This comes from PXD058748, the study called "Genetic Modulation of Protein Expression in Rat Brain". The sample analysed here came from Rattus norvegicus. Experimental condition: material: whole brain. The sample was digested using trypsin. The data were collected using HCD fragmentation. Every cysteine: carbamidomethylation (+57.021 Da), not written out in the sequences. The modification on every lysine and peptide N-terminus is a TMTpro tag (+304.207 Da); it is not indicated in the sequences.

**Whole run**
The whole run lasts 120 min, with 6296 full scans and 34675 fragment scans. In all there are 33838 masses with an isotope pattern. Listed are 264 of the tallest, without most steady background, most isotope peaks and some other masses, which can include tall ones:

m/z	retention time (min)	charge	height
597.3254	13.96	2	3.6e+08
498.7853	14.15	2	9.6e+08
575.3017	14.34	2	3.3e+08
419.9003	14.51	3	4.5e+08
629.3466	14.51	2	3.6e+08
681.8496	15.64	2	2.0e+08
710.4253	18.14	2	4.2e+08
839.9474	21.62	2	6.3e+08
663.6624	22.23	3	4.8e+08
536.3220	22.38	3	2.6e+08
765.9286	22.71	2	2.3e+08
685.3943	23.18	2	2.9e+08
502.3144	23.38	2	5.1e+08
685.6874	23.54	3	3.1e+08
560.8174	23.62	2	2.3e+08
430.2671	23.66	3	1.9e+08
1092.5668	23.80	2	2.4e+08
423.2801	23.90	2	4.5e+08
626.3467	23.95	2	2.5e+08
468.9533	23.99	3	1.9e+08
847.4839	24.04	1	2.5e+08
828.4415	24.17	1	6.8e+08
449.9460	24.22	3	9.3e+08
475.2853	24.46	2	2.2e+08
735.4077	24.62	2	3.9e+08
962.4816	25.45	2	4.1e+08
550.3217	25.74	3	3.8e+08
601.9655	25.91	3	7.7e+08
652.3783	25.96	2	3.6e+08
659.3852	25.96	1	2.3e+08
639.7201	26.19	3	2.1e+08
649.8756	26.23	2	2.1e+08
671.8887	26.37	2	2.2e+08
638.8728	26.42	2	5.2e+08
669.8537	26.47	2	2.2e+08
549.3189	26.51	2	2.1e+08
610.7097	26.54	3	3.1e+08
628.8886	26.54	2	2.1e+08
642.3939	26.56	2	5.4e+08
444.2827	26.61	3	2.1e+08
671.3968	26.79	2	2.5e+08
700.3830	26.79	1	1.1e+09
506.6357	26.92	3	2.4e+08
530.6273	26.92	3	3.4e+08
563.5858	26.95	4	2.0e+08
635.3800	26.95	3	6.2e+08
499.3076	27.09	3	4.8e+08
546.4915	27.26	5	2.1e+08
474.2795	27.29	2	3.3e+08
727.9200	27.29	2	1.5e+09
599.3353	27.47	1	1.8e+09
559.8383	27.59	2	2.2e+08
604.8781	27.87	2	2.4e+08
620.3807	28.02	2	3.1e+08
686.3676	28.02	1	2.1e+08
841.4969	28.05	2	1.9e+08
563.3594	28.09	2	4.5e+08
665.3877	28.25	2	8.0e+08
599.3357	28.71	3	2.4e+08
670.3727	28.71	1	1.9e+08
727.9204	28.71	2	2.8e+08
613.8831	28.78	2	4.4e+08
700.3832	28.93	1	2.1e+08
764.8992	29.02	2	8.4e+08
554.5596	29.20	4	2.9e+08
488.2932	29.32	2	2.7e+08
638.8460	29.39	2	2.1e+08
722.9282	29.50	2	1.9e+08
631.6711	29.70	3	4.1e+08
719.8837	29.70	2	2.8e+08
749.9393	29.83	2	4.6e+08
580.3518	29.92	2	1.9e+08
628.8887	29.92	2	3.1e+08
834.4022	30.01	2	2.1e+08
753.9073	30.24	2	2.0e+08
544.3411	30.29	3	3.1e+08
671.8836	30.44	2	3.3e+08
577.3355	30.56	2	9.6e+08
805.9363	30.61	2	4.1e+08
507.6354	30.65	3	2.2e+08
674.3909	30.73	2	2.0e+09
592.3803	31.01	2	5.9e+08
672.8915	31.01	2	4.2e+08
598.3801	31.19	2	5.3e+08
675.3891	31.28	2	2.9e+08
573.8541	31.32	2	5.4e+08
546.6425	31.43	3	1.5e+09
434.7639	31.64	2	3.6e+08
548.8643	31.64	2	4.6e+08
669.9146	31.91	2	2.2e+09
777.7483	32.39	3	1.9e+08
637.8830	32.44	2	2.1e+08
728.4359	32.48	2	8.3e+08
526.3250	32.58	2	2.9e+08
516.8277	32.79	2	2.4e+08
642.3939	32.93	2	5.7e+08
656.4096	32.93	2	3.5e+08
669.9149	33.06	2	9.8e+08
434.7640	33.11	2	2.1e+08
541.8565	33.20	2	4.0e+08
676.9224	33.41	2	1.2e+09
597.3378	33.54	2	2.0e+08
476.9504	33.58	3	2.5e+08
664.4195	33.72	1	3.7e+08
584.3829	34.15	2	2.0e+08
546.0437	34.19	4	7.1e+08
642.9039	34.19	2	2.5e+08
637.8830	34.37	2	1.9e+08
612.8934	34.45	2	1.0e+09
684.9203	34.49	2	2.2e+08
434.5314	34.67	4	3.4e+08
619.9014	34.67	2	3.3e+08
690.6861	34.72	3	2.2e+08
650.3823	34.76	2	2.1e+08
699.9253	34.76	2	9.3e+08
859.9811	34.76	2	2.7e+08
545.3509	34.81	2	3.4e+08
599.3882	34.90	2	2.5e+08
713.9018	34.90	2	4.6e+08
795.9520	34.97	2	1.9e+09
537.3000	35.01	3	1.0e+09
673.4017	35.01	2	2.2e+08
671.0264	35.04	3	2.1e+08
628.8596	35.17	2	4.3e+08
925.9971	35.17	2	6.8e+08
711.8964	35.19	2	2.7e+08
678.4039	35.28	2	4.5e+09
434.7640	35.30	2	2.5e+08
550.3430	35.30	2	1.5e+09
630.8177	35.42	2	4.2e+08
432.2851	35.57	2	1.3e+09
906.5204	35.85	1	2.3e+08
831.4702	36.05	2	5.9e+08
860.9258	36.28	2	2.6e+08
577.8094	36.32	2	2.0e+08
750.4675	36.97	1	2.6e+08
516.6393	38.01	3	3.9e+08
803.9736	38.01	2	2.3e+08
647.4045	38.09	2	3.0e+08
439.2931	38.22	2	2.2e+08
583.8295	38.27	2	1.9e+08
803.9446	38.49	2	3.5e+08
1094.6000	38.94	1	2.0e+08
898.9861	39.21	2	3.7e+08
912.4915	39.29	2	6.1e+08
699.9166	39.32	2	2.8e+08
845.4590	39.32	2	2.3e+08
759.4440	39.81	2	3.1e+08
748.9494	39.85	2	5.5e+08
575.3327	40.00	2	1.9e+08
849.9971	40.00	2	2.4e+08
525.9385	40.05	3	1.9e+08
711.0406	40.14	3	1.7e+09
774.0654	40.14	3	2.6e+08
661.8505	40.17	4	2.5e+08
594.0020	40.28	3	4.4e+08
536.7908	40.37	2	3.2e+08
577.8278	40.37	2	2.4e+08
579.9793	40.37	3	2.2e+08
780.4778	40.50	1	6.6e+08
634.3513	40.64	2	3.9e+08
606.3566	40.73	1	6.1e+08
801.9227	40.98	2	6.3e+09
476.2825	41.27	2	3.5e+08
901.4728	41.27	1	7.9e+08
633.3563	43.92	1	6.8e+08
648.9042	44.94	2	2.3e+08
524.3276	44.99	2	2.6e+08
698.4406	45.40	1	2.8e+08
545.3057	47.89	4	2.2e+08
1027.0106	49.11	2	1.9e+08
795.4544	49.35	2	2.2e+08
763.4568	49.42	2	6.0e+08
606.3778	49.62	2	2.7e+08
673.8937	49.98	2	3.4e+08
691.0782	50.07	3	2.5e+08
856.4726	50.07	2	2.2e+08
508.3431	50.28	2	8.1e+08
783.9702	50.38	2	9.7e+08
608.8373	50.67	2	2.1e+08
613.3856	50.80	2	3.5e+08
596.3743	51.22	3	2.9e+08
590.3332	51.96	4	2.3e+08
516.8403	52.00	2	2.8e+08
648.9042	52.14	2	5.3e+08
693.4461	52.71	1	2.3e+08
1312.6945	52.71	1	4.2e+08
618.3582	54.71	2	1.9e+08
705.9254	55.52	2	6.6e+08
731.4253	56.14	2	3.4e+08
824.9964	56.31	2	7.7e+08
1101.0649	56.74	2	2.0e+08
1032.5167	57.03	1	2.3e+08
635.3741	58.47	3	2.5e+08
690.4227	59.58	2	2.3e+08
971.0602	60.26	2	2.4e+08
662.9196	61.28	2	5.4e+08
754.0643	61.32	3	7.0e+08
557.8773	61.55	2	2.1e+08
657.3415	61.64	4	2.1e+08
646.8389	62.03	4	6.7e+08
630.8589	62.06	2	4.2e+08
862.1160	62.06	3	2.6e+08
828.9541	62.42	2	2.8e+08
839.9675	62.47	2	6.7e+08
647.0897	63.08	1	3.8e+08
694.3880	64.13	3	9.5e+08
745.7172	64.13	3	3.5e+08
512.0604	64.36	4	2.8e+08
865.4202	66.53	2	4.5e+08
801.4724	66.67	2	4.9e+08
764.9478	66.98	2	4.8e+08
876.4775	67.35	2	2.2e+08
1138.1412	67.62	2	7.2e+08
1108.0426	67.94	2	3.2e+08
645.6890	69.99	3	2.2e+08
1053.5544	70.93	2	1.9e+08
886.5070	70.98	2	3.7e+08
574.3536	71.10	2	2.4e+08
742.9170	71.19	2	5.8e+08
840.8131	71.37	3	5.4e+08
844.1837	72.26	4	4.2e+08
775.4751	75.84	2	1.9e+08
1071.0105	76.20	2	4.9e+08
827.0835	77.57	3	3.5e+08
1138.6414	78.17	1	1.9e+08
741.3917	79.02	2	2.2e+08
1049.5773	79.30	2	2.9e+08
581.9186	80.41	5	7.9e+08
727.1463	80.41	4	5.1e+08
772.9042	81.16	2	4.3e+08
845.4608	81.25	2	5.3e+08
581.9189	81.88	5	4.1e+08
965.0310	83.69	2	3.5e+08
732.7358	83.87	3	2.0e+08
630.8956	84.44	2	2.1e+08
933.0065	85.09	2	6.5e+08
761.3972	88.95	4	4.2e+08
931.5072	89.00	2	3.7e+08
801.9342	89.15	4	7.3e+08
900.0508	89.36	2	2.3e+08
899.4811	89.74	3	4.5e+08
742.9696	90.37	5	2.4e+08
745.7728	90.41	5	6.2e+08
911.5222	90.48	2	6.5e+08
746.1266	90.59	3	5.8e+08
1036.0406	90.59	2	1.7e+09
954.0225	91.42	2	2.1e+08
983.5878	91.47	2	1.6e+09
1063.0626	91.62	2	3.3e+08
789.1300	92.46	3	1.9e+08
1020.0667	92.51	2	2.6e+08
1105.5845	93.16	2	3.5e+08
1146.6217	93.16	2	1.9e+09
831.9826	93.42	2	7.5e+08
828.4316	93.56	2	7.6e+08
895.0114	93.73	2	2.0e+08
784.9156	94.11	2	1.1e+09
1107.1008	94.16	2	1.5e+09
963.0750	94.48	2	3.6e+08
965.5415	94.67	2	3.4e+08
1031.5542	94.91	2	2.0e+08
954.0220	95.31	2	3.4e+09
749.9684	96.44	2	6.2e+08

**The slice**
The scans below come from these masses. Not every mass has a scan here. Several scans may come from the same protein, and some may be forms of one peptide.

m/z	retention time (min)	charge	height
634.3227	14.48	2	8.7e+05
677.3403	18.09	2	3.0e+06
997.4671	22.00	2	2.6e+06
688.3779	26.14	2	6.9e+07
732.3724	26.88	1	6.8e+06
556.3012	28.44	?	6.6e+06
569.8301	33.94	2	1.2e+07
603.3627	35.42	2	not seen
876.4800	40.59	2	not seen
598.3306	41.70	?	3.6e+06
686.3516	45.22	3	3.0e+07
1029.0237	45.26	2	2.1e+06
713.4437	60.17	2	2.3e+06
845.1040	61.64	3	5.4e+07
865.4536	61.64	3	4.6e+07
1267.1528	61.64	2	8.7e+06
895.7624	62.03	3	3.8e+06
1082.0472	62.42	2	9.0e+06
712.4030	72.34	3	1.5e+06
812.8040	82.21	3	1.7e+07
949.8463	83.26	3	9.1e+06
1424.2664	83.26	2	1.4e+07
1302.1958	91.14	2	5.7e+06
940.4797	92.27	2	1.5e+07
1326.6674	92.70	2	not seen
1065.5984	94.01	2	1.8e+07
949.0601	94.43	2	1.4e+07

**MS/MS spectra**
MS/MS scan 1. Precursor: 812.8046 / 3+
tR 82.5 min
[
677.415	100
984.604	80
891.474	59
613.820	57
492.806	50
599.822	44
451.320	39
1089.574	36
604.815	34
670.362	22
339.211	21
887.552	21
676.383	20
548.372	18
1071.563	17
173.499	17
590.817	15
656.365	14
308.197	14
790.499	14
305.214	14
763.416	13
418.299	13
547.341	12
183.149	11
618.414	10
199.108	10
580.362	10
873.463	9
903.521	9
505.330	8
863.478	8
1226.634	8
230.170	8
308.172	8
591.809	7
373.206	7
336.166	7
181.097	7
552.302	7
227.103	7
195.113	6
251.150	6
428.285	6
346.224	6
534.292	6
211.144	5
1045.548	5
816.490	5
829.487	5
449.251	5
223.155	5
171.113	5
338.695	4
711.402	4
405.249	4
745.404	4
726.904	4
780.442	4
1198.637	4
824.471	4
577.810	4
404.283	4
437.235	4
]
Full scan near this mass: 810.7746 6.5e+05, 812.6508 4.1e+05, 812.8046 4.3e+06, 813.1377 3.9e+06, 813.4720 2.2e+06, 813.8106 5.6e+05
Peak labels: 451.320 [y1 +K], 580.362 [y2 +E], 677.415 [y3 +P], 339.211 [y3++], 790.499 [y4 +L], 887.552 [y5 +P], 984.604 [y6 +P], 492.806 [y6++], 418.299 [b1 +L], 547.341 [b2 +E], 676.383 [b3 +E], 763.416 [b4 +S], 891.474 [b5 +Q], 1089.574 [b7 +PT], 1226.634 [b8 +H], 613.820 [b8++], 670.362 [b9++ +L], 726.904 [b10++ +I], 745.404 [b4-H2O], 873.463 [b5-H2O], 1071.563 [b7-H2O], 604.815 [b8-H2O++], 863.478 [a5], 1198.637 [a8], 171.113 [int. PT-CO], 181.097 [int. PT-H2O], 183.149 [int. IP-CO], 195.113 [int. PP], 199.108 [int. PT], 211.144 [int. IP], 223.155 [int. HL-CO], 227.103 [int. PE], 251.150 [int. HL], 308.197 [int. IPP], 336.166 [int. PTH], 405.249 [int. PPLP], 449.251 [int. PTHL], 534.292 [int. PPLPE], 305.214 [cleaved tag]
Peptide call: LEESQPTHLIPPLPEK (99%)
Source protein: Sorting nexin-30 (Snx30, A0A0G2JUF2)

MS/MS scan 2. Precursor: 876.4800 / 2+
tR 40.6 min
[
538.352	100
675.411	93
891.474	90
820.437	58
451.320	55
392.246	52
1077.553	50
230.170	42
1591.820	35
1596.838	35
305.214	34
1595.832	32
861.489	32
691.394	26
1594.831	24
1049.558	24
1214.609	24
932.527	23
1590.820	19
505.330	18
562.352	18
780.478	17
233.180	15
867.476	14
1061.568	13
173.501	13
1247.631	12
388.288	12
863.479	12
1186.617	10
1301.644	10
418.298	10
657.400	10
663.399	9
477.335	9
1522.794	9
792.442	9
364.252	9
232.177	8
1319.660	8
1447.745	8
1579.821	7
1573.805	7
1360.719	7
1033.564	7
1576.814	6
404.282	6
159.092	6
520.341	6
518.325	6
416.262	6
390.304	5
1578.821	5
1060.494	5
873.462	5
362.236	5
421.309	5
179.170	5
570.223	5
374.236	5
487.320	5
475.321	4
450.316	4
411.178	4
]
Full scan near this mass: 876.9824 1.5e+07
Peak labels: 451.320 [y1 +K], 538.352 [y2 +S], 675.411 [y3 +H], 861.489 [y4 +W], 932.527 [y5 +A], 1061.568 [y6 +E], 1247.631 [y8 +GE], 1360.719 [y9 +L], 392.246 [b1 +S], 505.330 [b2 +L], 562.352 [b3 +G], 691.394 [b4 +E], 820.437 [b5 +E], 891.474 [b6 +A], 1077.553 [b7 +W], 1214.609 [b8 +H], 1301.644 [b9 +S], 520.341 [y2-H2O], 657.400 [y3-H2O], 487.320 [b2-H2O], 873.462 [b6-H2O], 364.252 [a1], 477.335 [a2], 663.399 [a4], 792.442 [a5], 863.479 [a6], 1049.558 [a7], 1186.617 [a8], 867.476 [parent-H2O++], 411.178 [int. WHS], 159.092 [imm(W)], 305.214 [cleaved tag]
Peptide call: SLGEEAWHSK (99%)
Source protein: Neural cell adhesion molecule 1 (Ncam1, P13596)

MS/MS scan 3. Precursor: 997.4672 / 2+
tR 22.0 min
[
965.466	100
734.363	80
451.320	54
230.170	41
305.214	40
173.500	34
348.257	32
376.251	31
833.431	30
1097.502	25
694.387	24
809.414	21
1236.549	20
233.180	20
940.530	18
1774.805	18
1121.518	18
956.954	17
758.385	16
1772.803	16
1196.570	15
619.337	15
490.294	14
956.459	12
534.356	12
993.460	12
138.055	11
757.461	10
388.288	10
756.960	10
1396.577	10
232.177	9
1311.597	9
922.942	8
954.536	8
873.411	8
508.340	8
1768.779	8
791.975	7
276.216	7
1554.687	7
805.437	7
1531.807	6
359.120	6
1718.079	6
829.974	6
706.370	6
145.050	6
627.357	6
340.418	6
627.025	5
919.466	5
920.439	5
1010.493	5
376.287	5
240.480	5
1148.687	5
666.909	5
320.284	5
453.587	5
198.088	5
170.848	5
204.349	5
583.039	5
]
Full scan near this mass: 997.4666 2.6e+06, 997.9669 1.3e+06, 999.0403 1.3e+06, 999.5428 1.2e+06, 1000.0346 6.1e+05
Peak labels: 451.320 [y1 +K], 758.385 [y3 +CM[Oxidation]], 873.411 [y4 +D], 376.251 [b1 +A], 490.294 [b2 +N], 619.337 [b3 +E], 734.363 [b4 +D], 833.431 [b5 +V], 993.460 [b6 +C], 1121.518 [b7 +Q], 1236.549 [b8 +D], 1396.577 [b9 +C], 534.356 [y2-CH4SO], 694.387 [y3-CH4SO], 809.414 [y4-CH4SO], 1097.502 [y6-CH4SO], 1196.570 [y7-CH4SO], 1311.597 [y8-CH4SO], 1554.687 [y10-CH4SO], 348.257 [a1], 706.370 [a4], 805.437 [a5], 965.466 [a6], 359.120 [int. NED], 305.214 [cleaved tag]
Peptide call: ANEDVCQDCM[Oxidation]K (99%)
Source protein: Prosaposin (Psap, P10960)

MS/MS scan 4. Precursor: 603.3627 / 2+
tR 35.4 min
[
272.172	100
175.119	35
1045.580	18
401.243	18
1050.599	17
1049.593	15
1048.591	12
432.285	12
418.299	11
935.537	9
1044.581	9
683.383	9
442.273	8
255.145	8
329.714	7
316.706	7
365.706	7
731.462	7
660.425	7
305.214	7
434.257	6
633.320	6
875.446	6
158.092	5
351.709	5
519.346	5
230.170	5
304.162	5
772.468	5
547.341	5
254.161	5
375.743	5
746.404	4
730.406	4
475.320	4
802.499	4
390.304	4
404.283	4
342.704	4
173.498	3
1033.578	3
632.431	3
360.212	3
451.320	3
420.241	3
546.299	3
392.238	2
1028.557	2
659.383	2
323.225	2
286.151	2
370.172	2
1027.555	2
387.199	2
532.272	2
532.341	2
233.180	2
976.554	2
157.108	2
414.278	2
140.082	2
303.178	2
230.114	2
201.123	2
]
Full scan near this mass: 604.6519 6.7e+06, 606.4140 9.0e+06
Peak labels: 175.119 [y1 +R], 303.178 [y2 +Q], 546.299 [y5 +AAT], 659.383 [y6 +L], 772.468 [y7 +L], 434.257 [b1 +E], 547.341 [b2 +L], 660.425 [b3 +L], 731.462 [b4 +A], 802.499 [b5 +A], 157.108 [y1-H2O], 158.092 [y1-NH3], 286.151 [y2-NH3], 387.199 [y3-NH3], 519.346 [a2], 632.431 [a3], 305.214 [cleaved tag]
Peptide call: ELLAATQR (99%)
Source protein: Metabotropic glutamate receptor 2 (Grm2, P31421)

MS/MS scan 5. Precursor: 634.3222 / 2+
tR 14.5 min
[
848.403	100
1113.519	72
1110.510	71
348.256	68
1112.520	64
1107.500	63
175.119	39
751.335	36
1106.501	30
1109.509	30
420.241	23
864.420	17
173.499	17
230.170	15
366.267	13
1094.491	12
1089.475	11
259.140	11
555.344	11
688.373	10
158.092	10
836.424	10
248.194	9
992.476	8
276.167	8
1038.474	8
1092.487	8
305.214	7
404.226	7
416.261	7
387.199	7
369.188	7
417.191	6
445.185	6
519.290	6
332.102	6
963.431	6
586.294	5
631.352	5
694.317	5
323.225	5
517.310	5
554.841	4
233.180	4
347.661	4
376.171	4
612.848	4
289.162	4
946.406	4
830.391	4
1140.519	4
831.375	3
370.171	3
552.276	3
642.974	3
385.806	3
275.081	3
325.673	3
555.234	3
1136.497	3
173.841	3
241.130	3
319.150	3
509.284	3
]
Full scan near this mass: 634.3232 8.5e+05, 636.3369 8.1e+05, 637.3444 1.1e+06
Peak labels: 175.119 [y1 +R], 276.167 [y2 +T], 404.226 [y3 +Q], 517.310 [y4 +L], 631.352 [y6 +GG], 688.373 [y7 +G], 848.403 [y8 +C], 420.241 [b1 +D], 694.317 [b4 +CGG], 751.335 [b5 +G], 864.420 [b6 +L], 992.476 [b7 +Q], 158.092 [y1-NH3], 259.140 [y2-NH3], 387.199 [y3-NH3], 830.391 [y8-H2O], 831.375 [y8-NH3], 552.276 [a2], 836.424 [a6], 275.081 [int. CGG], 332.102 [int. CGGG], 305.214 [cleaved tag]
Peptide call: DCGGGLQTR (99%)
Source protein: Adhesion G protein-coupled receptor B1 (Adgrb1, C0HL12)

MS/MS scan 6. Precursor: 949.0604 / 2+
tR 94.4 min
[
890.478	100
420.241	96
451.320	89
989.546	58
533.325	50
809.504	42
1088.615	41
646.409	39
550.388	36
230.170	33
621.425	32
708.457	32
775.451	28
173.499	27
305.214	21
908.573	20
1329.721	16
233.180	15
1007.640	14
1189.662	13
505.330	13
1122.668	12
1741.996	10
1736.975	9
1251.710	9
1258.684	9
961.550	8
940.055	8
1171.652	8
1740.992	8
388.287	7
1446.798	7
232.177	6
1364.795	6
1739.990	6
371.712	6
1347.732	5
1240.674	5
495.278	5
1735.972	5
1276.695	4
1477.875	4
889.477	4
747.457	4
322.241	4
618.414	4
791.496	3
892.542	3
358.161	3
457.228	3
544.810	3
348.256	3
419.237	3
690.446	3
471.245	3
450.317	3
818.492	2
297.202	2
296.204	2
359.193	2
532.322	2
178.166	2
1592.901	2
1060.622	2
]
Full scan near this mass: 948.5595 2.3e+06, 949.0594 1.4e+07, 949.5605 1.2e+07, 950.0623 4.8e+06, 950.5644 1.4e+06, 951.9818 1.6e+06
Peak labels: 451.320 [y1 +K], 550.388 [y2 +V], 621.425 [y3 +A], 708.457 [y4 +S], 809.504 [y5 +T], 908.573 [y6 +V], 1007.640 [y7 +V], 1122.668 [y8 +D], 1251.710 [y9 +E], 1364.795 [y10 +L], 1477.875 [y11 +I], 420.241 [b1 +D], 533.325 [b2 +I], 646.409 [b3 +L], 775.451 [b4 +E], 890.478 [b5 +D], 989.546 [b6 +V], 1088.615 [b7 +V], 1189.662 [b8 +T], 1276.695 [b9 +S], 1347.732 [b10 +A], 1446.798 [b11 +V], 690.446 [y4-H2O], 791.496 [y5-H2O], 1171.652 [b8-H2O], 1258.684 [b9-H2O], 1329.721 [b10-H2O], 505.330 [a2], 618.414 [a3], 747.457 [a4], 961.550 [a6], 1060.622 [a7], 940.055 [parent-H2O++], 358.161 [int. LED], 359.193 [int. VTSA], 457.228 [int. LEDV], 471.245 [int. ILED], 305.214 [cleaved tag]
Peptide call: DILEDVVTSAVK (99%)
Source protein: Brefeldin A-inhibited guanine nucleotide-exchange protein 2 (Arfgef2, Q7TSU1)

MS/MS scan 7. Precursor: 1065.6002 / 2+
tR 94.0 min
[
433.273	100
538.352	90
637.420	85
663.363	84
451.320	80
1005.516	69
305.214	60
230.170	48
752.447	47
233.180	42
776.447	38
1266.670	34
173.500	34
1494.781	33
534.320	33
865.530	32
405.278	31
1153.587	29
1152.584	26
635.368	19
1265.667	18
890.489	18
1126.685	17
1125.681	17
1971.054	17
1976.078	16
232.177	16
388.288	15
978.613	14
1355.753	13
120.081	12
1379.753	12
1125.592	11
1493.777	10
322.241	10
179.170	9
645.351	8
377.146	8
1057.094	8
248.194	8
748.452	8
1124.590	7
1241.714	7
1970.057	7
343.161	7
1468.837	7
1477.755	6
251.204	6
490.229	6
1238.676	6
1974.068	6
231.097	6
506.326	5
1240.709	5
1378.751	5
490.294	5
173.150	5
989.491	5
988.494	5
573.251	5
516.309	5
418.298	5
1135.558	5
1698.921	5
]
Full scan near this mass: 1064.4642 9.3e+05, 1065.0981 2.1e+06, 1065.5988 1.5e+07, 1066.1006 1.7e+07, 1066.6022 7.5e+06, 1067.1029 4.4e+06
Peak labels: 451.320 [y1 +K], 538.352 [y2 +S], 637.420 [y3 +V], 752.447 [y4 +D], 865.530 [y5 +L], 978.613 [y6 +L], 1125.681 [y7 +F], 1240.709 [y8 +D], 433.273 [b1 +Q], 534.320 [b2 +T], 663.363 [b3 +E], 776.447 [b4 +L], 890.489 [b5 +N], 1005.516 [b6 +D], 1152.584 [b7 +F], 1265.667 [b8 +L], 1378.751 [b9 +L], 1493.777 [b10 +D], 516.309 [b2-H2O], 645.351 [b3-H2O], 988.494 [b6-NH3], 1135.558 [b7-NH3], 405.278 [a1], 506.326 [a2], 635.368 [a3], 748.452 [a4], 1124.590 [a7], 1057.094 [parent-NH3++], 231.097 [int. TE], 343.161 [int. LND], 377.146 [int. NDF], 490.229 [int. LNDF], 120.081 [imm(F)], 305.214 [cleaved tag], 989.491 [b6-NH3 iso1], 1126.685 [y7 iso1], 1153.587 [b7 iso1], 1241.714 [y8 iso1]
Peptide call: QTELNDFLLDVSK (99%)
Source protein: cAMP and cAMP-inhibited cGMP 3',5'-cyclic phosphodiesterase 10A (Pde10a, Q9QYJ6)

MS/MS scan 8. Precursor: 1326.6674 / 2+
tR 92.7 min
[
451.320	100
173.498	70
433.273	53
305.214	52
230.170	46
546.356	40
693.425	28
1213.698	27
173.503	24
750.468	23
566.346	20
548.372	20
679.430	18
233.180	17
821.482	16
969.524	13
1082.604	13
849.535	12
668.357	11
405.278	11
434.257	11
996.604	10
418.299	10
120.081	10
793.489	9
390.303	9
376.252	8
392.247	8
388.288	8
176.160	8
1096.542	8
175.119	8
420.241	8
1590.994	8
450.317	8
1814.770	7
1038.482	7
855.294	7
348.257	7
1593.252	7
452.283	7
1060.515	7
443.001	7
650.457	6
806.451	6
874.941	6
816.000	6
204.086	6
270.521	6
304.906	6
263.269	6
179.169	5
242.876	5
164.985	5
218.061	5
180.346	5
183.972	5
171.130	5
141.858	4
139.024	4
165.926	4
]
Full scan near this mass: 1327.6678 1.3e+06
Peak labels: 451.320 [y1 +K], 566.346 [y2 +D], 679.430 [y3 +L], 750.468 [y4 +A], 849.535 [y5 +V], 996.604 [y6 +F], 433.273 [b1 +Q], 546.356 [b2 +L], 693.425 [b3 +F], 821.482 [b4 +Q], 1096.542 [b6 +CD], 405.278 [a1], 793.489 [a4], 120.081 [imm(F)], 305.214 [cleaved tag]
Peptide call: QLFQCDEDCGVFVALDK (99%)
Source protein: Ubiquitin carboxyl-terminal hydrolase CYLD (Cyld, Q66H62)

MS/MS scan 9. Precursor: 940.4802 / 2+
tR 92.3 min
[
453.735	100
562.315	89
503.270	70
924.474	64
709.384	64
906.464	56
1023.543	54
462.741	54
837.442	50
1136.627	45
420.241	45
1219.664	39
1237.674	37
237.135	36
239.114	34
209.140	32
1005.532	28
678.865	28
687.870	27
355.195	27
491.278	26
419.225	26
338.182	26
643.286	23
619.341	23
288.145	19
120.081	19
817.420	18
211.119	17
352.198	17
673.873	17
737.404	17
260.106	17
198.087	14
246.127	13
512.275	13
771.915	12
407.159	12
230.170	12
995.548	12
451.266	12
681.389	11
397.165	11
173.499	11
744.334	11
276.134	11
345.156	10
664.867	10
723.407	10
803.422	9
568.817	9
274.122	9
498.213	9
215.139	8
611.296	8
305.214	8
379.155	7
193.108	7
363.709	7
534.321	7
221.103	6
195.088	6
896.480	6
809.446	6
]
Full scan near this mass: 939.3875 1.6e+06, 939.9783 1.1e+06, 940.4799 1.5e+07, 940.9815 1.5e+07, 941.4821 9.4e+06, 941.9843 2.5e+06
Peak labels: 407.159 [y3 +CLD], 643.286 [y5 +HV], 744.334 [y6 +T], 420.241 [b1 +D], 491.278 [b2 +A], 562.315 [b3 +A], 709.384 [b4 +F], 837.442 [b5 +Q], 924.474 [b6 +S], 1023.543 [b7 +V], 1136.627 [b8 +L], 1237.674 [b9 +T], 687.870 [b10++ +H], 737.404 [b11++ +V], 817.420 [b12++ +C], 906.464 [b6-H2O], 1005.532 [b7-H2O], 1219.664 [b9-H2O], 678.865 [b10-H2O++], 534.321 [a3], 681.389 [a4], 809.446 [a5], 896.480 [a6], 995.548 [a7], 209.140 [int. HV-CO], 211.119 [int. TH-CO], 215.139 [int. LT], 221.103 [int. TH-H2O], 237.135 [int. HV], 239.114 [int. TH], 246.127 [int. CL-CO], 260.106 [int. VC], 274.122 [int. CL], 276.134 [int. FQ], 338.182 [int. THV], 352.198 [int. LTH], 397.165 [int. HVC], 451.266 [int. VLTH], 498.213 [int. THVC], 120.081 [imm(F)], 305.214 [cleaved tag]
Peptide call: DAAFQSVLTHVCLD (99%)
Source protein: Outer mitochondrial transmembrane helix translocase (Atad1, Q505J9)

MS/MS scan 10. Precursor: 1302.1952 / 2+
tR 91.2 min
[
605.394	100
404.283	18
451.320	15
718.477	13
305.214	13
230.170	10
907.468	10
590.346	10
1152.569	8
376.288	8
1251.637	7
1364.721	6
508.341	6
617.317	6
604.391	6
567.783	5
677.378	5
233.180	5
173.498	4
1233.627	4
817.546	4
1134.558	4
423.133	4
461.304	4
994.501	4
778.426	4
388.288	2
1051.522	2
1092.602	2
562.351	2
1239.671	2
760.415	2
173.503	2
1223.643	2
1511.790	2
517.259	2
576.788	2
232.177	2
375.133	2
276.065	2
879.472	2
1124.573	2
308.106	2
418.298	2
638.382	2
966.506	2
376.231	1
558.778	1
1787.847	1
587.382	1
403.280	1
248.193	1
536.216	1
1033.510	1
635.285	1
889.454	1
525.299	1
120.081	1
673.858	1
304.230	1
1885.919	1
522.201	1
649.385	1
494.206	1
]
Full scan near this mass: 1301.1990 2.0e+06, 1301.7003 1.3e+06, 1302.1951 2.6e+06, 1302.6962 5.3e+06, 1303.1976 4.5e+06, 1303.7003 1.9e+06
Peak labels: 451.320 [y1 +K], 508.341 [y2 +G], 605.394 [y3 +P], 718.477 [y4 +L], 817.546 [y5 +V], 1092.602 [y7 +CD], 1239.671 [y8 +F], 404.283 [b1 +V], 461.304 [b2 +G], 590.346 [b3 +E], 677.378 [b4 +S], 778.426 [b5 +T], 907.468 [b6 +E], 994.501 [b7 +S], 1051.522 [b8 +G], 1152.569 [b9 +T], 1251.637 [b10 +V], 1364.721 [b11 +I], 1511.790 [b12 +F], 1885.919 [b15 +CDV], 587.382 [y3-H2O], 760.415 [b5-H2O], 889.454 [b6-H2O], 1033.510 [b8-H2O], 1134.558 [b9-H2O], 1233.627 [b10-H2O], 376.288 [a1], 562.351 [a3], 649.385 [a4], 879.472 [a6], 966.506 [a7], 1124.573 [a9], 1223.643 [a10], 276.065 [int. CD], 308.106 [int. FC], 375.133 [int. CDV], 423.133 [int. FCD], 522.201 [int. FCDV], 536.216 [int. IFCD], 120.081 [imm(F)], 305.214 [cleaved tag]
Peptide call: VGESTESGTVIFCDVLPGK (99%)
Source protein: Ubiquitin carboxyl-terminal hydrolase CYLD (Cyld, Q66H62)

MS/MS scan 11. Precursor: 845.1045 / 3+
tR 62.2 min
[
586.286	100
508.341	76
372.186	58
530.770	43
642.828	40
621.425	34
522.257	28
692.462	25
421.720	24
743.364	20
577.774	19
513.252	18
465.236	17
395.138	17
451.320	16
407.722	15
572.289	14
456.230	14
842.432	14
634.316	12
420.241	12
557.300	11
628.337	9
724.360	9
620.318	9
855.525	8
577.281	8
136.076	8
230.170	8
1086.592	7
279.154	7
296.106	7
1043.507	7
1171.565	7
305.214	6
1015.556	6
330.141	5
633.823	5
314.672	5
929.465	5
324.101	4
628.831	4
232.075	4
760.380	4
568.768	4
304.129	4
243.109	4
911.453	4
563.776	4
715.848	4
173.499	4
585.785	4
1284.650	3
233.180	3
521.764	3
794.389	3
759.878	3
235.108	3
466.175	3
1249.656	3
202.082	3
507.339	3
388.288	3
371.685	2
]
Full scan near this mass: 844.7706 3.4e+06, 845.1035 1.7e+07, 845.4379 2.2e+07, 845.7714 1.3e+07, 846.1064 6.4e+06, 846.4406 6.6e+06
Peak labels: 451.320 [y1 +K], 508.341 [y2 +G], 621.425 [y3 +I], 692.462 [y4 +A], 855.525 [y5 +Y], 1015.556 [y6 +C], 1086.592 [y7 +A], 1249.656 [y8 +Y], 420.241 [b1 +D], 557.300 [b2 +H], 279.154 [b2++], 628.337 [b3 +A], 314.672 [b3++], 743.364 [b4 +D], 372.186 [b4++], 842.432 [b5 +V], 421.720 [b5++], 929.465 [b6 +S], 465.236 [b6++], 1043.507 [b7 +N], 522.257 [b7++], 1171.565 [b8 +Q], 586.286 [b8++], 1284.650 [b9 +L], 642.828 [b9++], 724.360 [b10++ +Y], 759.878 [b11++ +A], 911.453 [b6-H2O], 456.230 [b6-H2O++], 513.252 [b7-H2O++], 577.281 [b8-H2O++], 577.774 [b8-NH3++], 633.823 [b9-H2O++], 634.316 [b9-NH3++], 715.848 [b10-NH3++], 202.082 [int. SN], 232.075 [int. AC], 235.108 [int. YA], 243.109 [int. NQ], 296.106 [int. CY-CO], 324.101 [int. CY], 330.141 [int. SNQ], 395.138 [int. YAC], 466.175 [int. ACYA], 136.076 [imm(Y)], 305.214 [cleaved tag], 760.380 [b11++ iso1]
Peptide call: DHADVSNQLYACYAIGK (99%)
Source protein: V-type proton ATPase subunit B, brain isoform (Atp6v1b2, P62815)

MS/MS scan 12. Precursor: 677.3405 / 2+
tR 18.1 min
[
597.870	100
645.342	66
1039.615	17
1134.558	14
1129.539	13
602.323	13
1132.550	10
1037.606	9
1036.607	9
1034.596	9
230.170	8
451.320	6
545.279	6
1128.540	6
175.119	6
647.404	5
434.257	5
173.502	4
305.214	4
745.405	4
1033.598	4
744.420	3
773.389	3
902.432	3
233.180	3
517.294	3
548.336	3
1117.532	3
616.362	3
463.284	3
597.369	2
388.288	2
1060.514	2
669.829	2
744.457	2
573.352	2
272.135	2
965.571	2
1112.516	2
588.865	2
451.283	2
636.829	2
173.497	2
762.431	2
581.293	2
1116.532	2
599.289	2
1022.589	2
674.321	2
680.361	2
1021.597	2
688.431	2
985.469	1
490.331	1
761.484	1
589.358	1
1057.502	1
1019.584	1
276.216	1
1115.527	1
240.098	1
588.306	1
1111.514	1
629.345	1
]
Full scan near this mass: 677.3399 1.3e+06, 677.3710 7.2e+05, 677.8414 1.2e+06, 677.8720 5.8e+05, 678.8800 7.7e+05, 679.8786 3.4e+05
Peak labels: 175.119 [y1 +R], 545.279 [y4 +QQN], 674.321 [y5 +E], 773.389 [y6 +V], 902.432 [y7 +E], 581.293 [b2 +M[Oxidation]E], 680.361 [b3 +V], 272.135 [y2-NH3], 517.294 [b2-CH4SO], 616.362 [b3-CH4SO], 745.405 [b4-CH4SO], 645.342 [parent-CH4SO++], 305.214 [cleaved tag]
Peptide call: M[Oxidation]EVEQQNR (90%)
Source protein: Unconventional myosin-XVIIIa (Myo18a, D3ZFD0)

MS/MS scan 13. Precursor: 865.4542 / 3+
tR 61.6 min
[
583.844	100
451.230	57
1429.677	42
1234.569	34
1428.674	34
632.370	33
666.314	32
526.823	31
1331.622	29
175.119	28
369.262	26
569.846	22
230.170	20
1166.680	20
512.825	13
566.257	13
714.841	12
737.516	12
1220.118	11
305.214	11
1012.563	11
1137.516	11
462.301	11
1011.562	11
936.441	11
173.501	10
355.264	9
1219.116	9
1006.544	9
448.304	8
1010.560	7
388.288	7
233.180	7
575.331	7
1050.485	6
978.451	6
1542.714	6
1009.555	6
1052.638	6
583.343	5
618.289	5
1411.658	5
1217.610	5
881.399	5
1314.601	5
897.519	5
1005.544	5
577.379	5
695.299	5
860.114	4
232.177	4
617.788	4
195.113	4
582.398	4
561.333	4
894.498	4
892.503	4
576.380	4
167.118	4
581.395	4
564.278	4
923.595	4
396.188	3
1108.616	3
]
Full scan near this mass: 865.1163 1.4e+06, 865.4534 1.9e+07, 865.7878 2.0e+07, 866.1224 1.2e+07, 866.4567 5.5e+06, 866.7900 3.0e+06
Peak labels: 175.119 [y1 +R], 451.230 [y3 +FE], 566.257 [y4 +D], 695.299 [y5 +E], 936.441 [y8 +AGL], 1050.485 [y9 +N], 1137.516 [y10 +S], 1234.569 [y11 +P], 617.788 [y11++], 1331.622 [y12 +P], 666.314 [y12++], 1428.674 [y13 +P], 714.841 [y13++], 1542.714 [y14 +N], 737.516 [b1 +K], 369.262 [b1++], 923.595 [b2 +W], 462.301 [b2++], 1052.638 [b3 +E], 526.823 [b3++], 1166.680 [b4 +N], 583.844 [b4++], 632.370 [b5++ +P], 1314.601 [y12-NH3], 1411.658 [y13-NH3], 575.331 [b4-NH3++], 1006.544 [b13-NH3++], 167.118 [int. PP-CO], 195.113 [int. PP], 396.188 [int. PPSN], 564.278 [int. PPPSNA], 305.214 [cleaved tag], 618.289 [y11++ iso1], 1429.677 [y13 iso1]
Peptide call: KWENPPPSNAGLEDFER (99%)
Source protein: cAMP-dependent protein kinase catalytic subunit beta (Prkacb, P68182)

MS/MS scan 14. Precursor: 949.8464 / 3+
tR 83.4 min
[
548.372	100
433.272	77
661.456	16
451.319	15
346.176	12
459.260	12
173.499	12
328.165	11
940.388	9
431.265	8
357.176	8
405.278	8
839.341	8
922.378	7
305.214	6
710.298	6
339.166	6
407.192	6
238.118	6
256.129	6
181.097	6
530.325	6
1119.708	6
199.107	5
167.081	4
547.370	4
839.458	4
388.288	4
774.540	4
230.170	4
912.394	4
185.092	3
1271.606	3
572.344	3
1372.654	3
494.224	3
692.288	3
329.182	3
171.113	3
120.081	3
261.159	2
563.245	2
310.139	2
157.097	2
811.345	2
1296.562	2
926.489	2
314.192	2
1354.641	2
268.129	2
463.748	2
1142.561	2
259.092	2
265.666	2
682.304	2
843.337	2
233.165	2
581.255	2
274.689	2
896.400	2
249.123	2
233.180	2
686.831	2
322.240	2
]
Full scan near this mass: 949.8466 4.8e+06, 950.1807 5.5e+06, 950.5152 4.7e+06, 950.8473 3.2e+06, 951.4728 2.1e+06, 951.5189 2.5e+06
Peak labels: 451.319 [y1 +K], 548.372 [y2 +P], 274.689 [y2++], 661.456 [y3 +I], 774.540 [y4 +I], 1119.708 [y7 +PTF], 433.272 [b1 +Q], 530.325 [b2 +P], 839.458 [b5 +PPD], 926.489 [b6 +S], 1142.561 [b8 +SE], 1271.606 [b9 +E], 1372.654 [b10 +T], 1354.641 [b10-H2O], 405.278 [a1], 157.097 [int. PS-CO], 167.081 [int. PS-H2O], 171.113 [int. TP-CO], 181.097 [int. TP-H2O], 185.092 [int. PS], 199.107 [int. TP], 233.165 [int. FI-CO], 238.118 [int. PSA-H2O], 249.123 [int. TF], 256.129 [int. PSA], 259.092 [int. EE], 261.159 [int. FI], 310.139 [int. PPD], 328.165 [int. PTF-H2O], 346.176 [int. PTF], 357.176 [int. TPSA], 407.192 [int. PPPD], 459.260 [int. PTFI], 494.224 [int. PPPDS], 572.344 [int. PTFII], 581.255 [int. PPPDSS], 120.081 [imm(F)], 305.214 [cleaved tag]
Peptide call: QPPPDSSEETPSATPTFIIPK (99%)
Source protein: Serine/threonine-protein phosphatase 2A activator (Ptpa, F7FF51)

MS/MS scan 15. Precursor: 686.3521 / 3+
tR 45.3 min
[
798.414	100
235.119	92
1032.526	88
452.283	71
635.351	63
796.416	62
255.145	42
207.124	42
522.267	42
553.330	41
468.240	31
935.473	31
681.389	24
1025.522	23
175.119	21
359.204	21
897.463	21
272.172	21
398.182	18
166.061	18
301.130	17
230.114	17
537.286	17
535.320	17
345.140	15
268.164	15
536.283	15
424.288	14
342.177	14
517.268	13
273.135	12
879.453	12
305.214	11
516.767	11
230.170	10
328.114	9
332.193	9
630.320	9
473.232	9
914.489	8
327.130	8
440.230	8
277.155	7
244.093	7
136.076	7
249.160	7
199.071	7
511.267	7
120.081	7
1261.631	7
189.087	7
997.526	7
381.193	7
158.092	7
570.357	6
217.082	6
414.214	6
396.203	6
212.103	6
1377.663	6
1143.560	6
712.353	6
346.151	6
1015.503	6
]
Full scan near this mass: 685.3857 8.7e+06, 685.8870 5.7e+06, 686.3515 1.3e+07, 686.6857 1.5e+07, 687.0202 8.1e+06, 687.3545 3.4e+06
Peak labels: 175.119 [y1 +R], 272.172 [y2 +P], 359.204 [y3 +S], 522.267 [y4 +Y], 635.351 [y5 +I], 798.414 [y6 +Y], 935.473 [y7 +H], 468.240 [y7++], 1032.526 [y8 +P], 516.767 [y8++], 1261.631 [y10 +TQ], 452.283 [b1 +F], 553.330 [b2 +T], 681.389 [b3 +Q], 796.416 [b4 +D], 897.463 [b5 +T], 1025.522 [b6 +Q], 630.320 [b8++ +PH], 158.092 [y1-NH3], 255.145 [y2-NH3], 342.177 [y3-NH3], 1015.503 [y8-NH3], 1143.560 [y9-NH3], 535.320 [b2-H2O], 879.453 [b5-H2O], 424.288 [a1], 997.526 [a6], 189.087 [int. DT-CO], 199.071 [int. DT-H2O], 207.124 [int. PH-CO], 212.103 [int. TQ-H2O], 217.082 [int. DT], 230.114 [int. TQ], 235.119 [int. PH], 244.093 [int. QD], 249.160 [int. YI-CO], 273.135 [int. HY-CO], 277.155 [int. YI], 301.130 [int. HY], 327.130 [int. TQD-H2O], 345.140 [int. TQD], 398.182 [int. PHY], 414.214 [int. HYI], 511.267 [int. PHYI], 120.081 [imm(F)], 136.076 [imm(Y)], 305.214 [cleaved tag], 517.268 [y8++ iso1]
Peptide call: FTQDTQPHYIYSPR (99%)
Source protein: Cytoplasmic dynein 1 heavy chain 1 (Dync1h1, P38650)

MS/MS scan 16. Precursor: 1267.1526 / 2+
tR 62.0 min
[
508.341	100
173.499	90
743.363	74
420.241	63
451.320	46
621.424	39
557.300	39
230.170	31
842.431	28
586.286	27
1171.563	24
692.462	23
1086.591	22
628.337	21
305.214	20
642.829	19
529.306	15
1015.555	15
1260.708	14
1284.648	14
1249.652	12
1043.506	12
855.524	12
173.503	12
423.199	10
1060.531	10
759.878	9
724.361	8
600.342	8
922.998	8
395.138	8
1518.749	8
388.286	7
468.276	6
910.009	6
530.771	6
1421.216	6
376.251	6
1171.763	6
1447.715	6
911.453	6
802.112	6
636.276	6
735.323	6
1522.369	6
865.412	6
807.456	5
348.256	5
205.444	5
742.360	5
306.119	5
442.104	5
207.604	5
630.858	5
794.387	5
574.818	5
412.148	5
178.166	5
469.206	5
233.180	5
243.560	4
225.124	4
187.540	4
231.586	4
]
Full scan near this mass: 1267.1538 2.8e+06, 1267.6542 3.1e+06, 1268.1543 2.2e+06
Same neutral mass as scan 11, in a different charge state and at about the same time. The peaks in common include scan 11's y1, y2, y3, y4, y5, y6, y7 and y8.
Peak labels: 451.320 [y1 +K], 508.341 [y2 +G], 621.424 [y3 +I], 692.462 [y4 +A], 855.524 [y5 +Y], 1015.555 [y6 +C], 1086.591 [y7 +A], 1249.652 [y8 +Y], 420.241 [b1 +D], 557.300 [b2 +H], 628.337 [b3 +A], 743.363 [b4 +D], 842.431 [b5 +V], 1043.506 [b7 +SN], 1171.563 [b8 +Q], 586.286 [b8++], 1284.648 [b9 +L], 642.829 [b9++], 1447.715 [b10 +Y], 724.361 [b10++], 1518.749 [b11 +A], 759.878 [b11++], 911.453 [b6-H2O], 529.306 [a2], 600.342 [a3], 395.138 [int. YAC], 423.199 [int. HADV], 305.214 [cleaved tag]
Peptide call: DHADVSNQLYACYAIGK (99%)
Source protein: V-type proton ATPase subunit B, brain isoform (Atp6v1b2, P62815)

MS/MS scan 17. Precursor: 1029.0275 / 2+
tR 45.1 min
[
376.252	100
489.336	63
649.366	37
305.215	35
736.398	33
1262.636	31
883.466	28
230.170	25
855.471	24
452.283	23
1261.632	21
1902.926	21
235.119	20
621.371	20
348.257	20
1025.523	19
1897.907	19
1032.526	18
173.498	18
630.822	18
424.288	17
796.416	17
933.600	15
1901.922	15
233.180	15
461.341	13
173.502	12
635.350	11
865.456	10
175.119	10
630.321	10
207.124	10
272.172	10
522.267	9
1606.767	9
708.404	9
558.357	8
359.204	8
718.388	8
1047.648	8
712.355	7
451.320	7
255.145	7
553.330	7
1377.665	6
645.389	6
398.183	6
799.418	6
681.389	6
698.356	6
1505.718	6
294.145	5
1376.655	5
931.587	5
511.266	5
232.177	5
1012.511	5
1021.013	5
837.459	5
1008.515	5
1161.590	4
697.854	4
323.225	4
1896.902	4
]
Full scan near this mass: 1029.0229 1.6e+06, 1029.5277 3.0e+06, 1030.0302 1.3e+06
Same neutral mass as scan 15, in a different charge state and at about the same time. The peaks in common include that scan's b8++, y1, y2, y3, y4, y5, y8 and y10.
Peak labels: 175.119 [y1 +R], 272.172 [y2 +P], 359.204 [y3 +S], 522.267 [y4 +Y], 635.350 [y5 +I], 1032.526 [y8 +PHY], 1261.632 [y10 +TQ], 1376.655 [y11 +D], 452.283 [b1 +F], 553.330 [b2 +T], 681.389 [b3 +Q], 796.416 [b4 +D], 1025.523 [b6 +TQ], 630.321 [b8++ +PH], 255.145 [y2-NH3], 424.288 [a1], 398.183 [int. PHY], 511.266 [int. PHYI], 305.215 [cleaved tag], 1262.636 [y10 iso1], 1377.665 [y11 iso1]
Peptide call: FTQDTQPHYIYSPR (99%)
Source protein: Cytoplasmic dynein 1 heavy chain 1 (Dync1h1, P38650)

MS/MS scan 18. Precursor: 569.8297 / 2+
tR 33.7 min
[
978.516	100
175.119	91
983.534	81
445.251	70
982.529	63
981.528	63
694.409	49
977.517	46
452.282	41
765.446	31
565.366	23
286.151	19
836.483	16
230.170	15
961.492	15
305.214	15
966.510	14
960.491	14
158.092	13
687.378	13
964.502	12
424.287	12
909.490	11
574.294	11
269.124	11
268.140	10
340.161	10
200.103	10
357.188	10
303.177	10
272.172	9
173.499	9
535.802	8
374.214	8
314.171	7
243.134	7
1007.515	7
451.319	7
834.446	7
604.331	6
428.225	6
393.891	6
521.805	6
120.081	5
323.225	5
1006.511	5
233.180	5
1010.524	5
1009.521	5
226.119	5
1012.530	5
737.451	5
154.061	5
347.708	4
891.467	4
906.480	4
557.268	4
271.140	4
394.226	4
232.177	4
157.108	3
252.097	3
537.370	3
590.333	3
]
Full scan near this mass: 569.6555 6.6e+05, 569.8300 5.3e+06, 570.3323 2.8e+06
Peak labels: 175.119 [y1 +R], 303.177 [y2 +Q], 374.214 [y3 +A], 445.251 [y4 +A], 574.294 [y5 +E], 687.378 [y6 +I], 452.282 [b1 +F], 565.366 [b2 +I], 694.409 [b3 +E], 765.446 [b4 +A], 836.483 [b5 +A], 157.108 [y1-H2O], 158.092 [y1-NH3], 286.151 [y2-NH3], 357.188 [y3-NH3], 428.225 [y4-NH3], 557.268 [y5-NH3], 424.287 [a1], 537.370 [a2], 737.451 [a4], 200.103 [int. AQ], 243.134 [int. IE], 271.140 [int. AAQ], 314.171 [int. IEA], 120.081 [imm(F)], 305.214 [cleaved tag]
Peptide call: FIEAAQR (99%)
Source protein: COP9 signalosome complex subunit 4 (Cops4, Q68FS2)

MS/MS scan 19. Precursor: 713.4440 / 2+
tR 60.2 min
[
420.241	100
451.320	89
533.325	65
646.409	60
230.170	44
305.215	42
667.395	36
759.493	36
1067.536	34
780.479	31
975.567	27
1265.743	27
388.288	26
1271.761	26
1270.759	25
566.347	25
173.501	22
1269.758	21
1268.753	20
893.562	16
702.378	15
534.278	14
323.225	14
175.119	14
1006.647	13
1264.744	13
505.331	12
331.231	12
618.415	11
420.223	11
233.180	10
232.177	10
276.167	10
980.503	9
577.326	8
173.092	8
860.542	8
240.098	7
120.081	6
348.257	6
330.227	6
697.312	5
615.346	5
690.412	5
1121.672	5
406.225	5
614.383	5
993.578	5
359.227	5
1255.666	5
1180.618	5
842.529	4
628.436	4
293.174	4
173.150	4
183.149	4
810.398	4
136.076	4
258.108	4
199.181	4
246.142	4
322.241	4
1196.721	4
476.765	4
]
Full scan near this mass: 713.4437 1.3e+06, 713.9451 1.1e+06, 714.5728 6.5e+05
Peak labels: 451.320 [y1 +K], 566.347 [y2 +D], 667.395 [y3 +T], 780.479 [y4 +L], 893.562 [y5 +I], 1006.647 [y6 +I], 420.241 [b1 +D], 533.325 [b2 +I], 646.409 [b3 +I], 759.493 [b4 +L], 860.542 [b5 +T], 975.567 [b6 +D], 842.529 [b5-H2O], 505.331 [a2], 618.415 [a3], 305.215 [cleaved tag]
Peptide call: DIILTDK (99%)
Source protein: Dihydroxyacetone phosphate acyltransferase (Gnpat, Q9ES71)

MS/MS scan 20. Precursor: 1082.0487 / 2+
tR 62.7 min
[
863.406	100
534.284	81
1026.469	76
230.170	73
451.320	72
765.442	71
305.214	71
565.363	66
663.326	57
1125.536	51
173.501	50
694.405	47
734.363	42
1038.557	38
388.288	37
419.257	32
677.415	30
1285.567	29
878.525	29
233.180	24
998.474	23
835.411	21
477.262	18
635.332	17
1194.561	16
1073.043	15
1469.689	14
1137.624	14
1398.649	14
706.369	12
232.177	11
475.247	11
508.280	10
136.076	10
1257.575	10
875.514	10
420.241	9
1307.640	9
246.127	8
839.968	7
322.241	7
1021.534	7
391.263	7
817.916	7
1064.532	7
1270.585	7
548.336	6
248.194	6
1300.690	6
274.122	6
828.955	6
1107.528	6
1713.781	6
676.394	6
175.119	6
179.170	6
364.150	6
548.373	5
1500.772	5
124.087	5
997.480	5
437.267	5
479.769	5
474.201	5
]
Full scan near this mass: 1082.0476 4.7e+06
Peak labels: 451.320 [y1 +K], 565.363 [y2 +N], 694.405 [y3 +E], 765.442 [y4 +A], 878.525 [y5 +I], 1038.557 [y6 +C], 1137.624 [y7 +V], 1300.690 [y8 +Y], 1500.772 [y10 +AE], 419.257 [b1 +N], 534.284 [b2 +D], 663.326 [b3 +E], 734.363 [b4 +A], 863.406 [b5 +E], 1026.469 [b6 +Y], 1125.536 [b7 +V], 1285.567 [b8 +C], 1398.649 [b9 +I], 1469.689 [b10 +A], 548.336 [y2-NH3], 676.394 [y3-H2O], 1021.534 [y6-NH3], 706.369 [y9-H2O++], 1107.528 [b7-H2O], 391.263 [a1], 635.332 [a3], 835.411 [a5], 998.474 [a6], 1257.575 [a8], 1073.043 [parent-H2O++], 246.127 [int. CI-CO], 274.122 [int. CI], 364.150 [int. AEY], 474.201 [int. CIAE], 136.076 [imm(Y)], 305.214 [cleaved tag]
Peptide call: NDEAEYVCIAENK (99%)
Source protein: Neural cell adhesion molecule 1 (Ncam1, P13596)

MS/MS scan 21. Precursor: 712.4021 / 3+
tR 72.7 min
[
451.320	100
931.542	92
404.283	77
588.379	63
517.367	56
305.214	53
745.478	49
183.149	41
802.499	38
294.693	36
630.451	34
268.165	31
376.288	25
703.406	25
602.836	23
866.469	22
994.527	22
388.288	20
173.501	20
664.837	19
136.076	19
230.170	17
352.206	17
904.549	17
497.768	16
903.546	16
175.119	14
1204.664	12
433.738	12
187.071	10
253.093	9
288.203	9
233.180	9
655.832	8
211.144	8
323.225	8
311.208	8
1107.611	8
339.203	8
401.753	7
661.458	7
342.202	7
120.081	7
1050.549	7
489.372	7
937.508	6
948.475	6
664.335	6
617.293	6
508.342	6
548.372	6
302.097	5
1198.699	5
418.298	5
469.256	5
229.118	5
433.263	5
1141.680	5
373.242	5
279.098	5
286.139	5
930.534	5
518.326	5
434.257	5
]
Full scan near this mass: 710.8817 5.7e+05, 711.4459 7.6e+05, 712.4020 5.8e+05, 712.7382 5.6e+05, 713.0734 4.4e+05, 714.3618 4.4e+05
Peak labels: 451.320 [y1 +K], 588.379 [y2 +H], 294.693 [y2++], 703.406 [y3 +D], 352.206 [y3++], 866.469 [y4 +Y], 433.738 [y4++], 937.508 [y5 +A], 469.256 [y5++], 994.527 [y6 +G], 497.768 [y6++], 1107.611 [y7 +I], 1204.664 [y8 +P], 602.836 [y8++], 404.283 [b1 +V], 517.367 [b2 +L], 630.451 [b3 +L], 745.478 [b4 +D], 802.499 [b5 +G], 931.542 [b6 +E], 1141.680 [b8 +PI], 1198.699 [b9 +G], 376.288 [a1], 489.372 [a2], 903.546 [a6], 183.149 [int. PI-CO], 187.071 [int. GE], 211.144 [int. PI], 229.118 [int. LD], 253.093 [int. DH], 268.165 [int. PIG], 279.098 [int. YD], 286.139 [int. LDG], 302.097 [int. DGE], 339.203 [int. PIGA], 342.202 [int. LLD], 617.293 [int. PIGAYD], 136.076 [imm(Y)], 305.214 [cleaved tag], 904.549 [a6 iso1]
Peptide call: VLLDGEPIGAYDHK (99%)
Source protein: ABC-type oligopeptide transporter ABCB9 (Abcb9, Q9QYJ4)

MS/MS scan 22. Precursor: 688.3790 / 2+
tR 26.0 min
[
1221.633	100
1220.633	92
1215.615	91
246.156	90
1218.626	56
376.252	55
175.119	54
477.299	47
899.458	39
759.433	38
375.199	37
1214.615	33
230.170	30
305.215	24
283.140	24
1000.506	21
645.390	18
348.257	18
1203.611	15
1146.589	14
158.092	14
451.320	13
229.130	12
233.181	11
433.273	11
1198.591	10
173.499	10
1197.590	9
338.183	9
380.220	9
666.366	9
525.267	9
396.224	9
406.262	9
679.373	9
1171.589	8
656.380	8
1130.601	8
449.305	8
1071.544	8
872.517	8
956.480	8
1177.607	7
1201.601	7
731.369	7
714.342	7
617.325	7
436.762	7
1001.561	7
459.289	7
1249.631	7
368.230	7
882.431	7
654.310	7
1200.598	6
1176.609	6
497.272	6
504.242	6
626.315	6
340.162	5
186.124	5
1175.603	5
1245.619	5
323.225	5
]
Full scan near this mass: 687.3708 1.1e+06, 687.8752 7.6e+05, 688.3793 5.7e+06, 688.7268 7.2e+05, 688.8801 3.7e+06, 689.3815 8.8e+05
Peak labels: 175.119 [y1 +R], 246.156 [y2 +A], 375.199 [y3 +E], 504.242 [y4 +E], 617.325 [y5 +L], 731.369 [y6 +N], 899.458 [y8 +PA], 1000.506 [y9 +T], 376.252 [b1 +A], 477.299 [b2 +T], 645.390 [b4 +PA], 759.433 [b5 +N], 872.517 [b6 +L], 1001.561 [b7 +E], 1130.601 [b8 +E], 158.092 [y1-NH3], 229.130 [y2-NH3], 714.342 [y6-NH3], 882.431 [y8-NH3], 459.289 [b2-H2O], 348.257 [a1], 449.305 [a2], 679.373 [parent-H2O++], 283.140 [int. PAN], 396.224 [int. PANL], 525.267 [int. PANLE], 654.310 [int. PANLEE], 305.215 [cleaved tag]
Peptide call: ATPANLEEAR (99%)
Source protein: Inter-alpha-trypsin inhibitor heavy chain H3 (Itih3, Q63416)

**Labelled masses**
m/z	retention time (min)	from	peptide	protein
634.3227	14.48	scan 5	DCGGGLQTR	Adgrb1
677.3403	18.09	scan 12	M[Oxidation]EVEQQNR	Myo18a
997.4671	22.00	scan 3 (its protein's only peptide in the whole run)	ANEDVCQDCM[Oxidation]K	Psap (rests on one peptide)
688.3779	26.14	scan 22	ATPANLEEAR	Itih3
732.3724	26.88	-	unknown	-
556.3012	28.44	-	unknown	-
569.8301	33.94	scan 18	FIEAAQR	Cops4
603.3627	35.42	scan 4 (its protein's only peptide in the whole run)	ELLAATQR	Grm2 (rests on one peptide)
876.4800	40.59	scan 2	SLGEEAWHSK	Ncam1
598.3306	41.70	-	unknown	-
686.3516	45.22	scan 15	FTQDTQPHYIYSPR	Dync1h1
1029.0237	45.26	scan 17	FTQDTQPHYIYSPR	Dync1h1
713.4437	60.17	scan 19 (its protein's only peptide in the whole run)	DIILTDK	Gnpat (rests on one peptide)
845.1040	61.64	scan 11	DHADVSNQLYACYAIGK	Atp6v1b2
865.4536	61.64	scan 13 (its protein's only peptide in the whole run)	KWENPPPSNAGLEDFER	Prkacb (rests on one peptide)
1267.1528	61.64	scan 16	DHADVSNQLYACYAIGK	Atp6v1b2
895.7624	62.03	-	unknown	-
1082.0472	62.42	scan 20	NDEAEYVCIAENK	Ncam1
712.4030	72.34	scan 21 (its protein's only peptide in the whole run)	VLLDGEPIGAYDHK	Abcb9 (rests on one peptide)
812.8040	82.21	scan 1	LEESQPTHLIPPLPEK	Snx30
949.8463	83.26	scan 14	QPPPDSSEETPSATPTFIIPK	Ptpa
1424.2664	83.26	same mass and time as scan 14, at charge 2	QPPPDSSEETPSATPTFIIPK	Ptpa
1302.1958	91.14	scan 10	VGESTESGTVIFCDVLPGK	Cyld
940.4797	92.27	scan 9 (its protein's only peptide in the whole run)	DAAFQSVLTHVCLD	Atad1 (rests on one peptide)
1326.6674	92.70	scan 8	QLFQCDEDCGVFVALDK	Cyld
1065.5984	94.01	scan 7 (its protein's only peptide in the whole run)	QTELNDFLLDVSK	Pde10a (rests on one peptide)
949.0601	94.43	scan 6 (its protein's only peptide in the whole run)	DILEDVVTSAVK	Arfgef2 (rests on one peptide)

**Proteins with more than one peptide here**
- Scans 2 and 20: 2 peptides of Neural cell adhesion molecule 1 (Ncam1, P13596). These scans cover residues 281-293 and 550-559 of its 858 residues.
- Scans 8 and 10: 2 peptides of Ubiquitin carboxyl-terminal hydrolase CYLD (Cyld, Q66H62). These scans cover residues 185-201 and 240-258 of its 953 residues.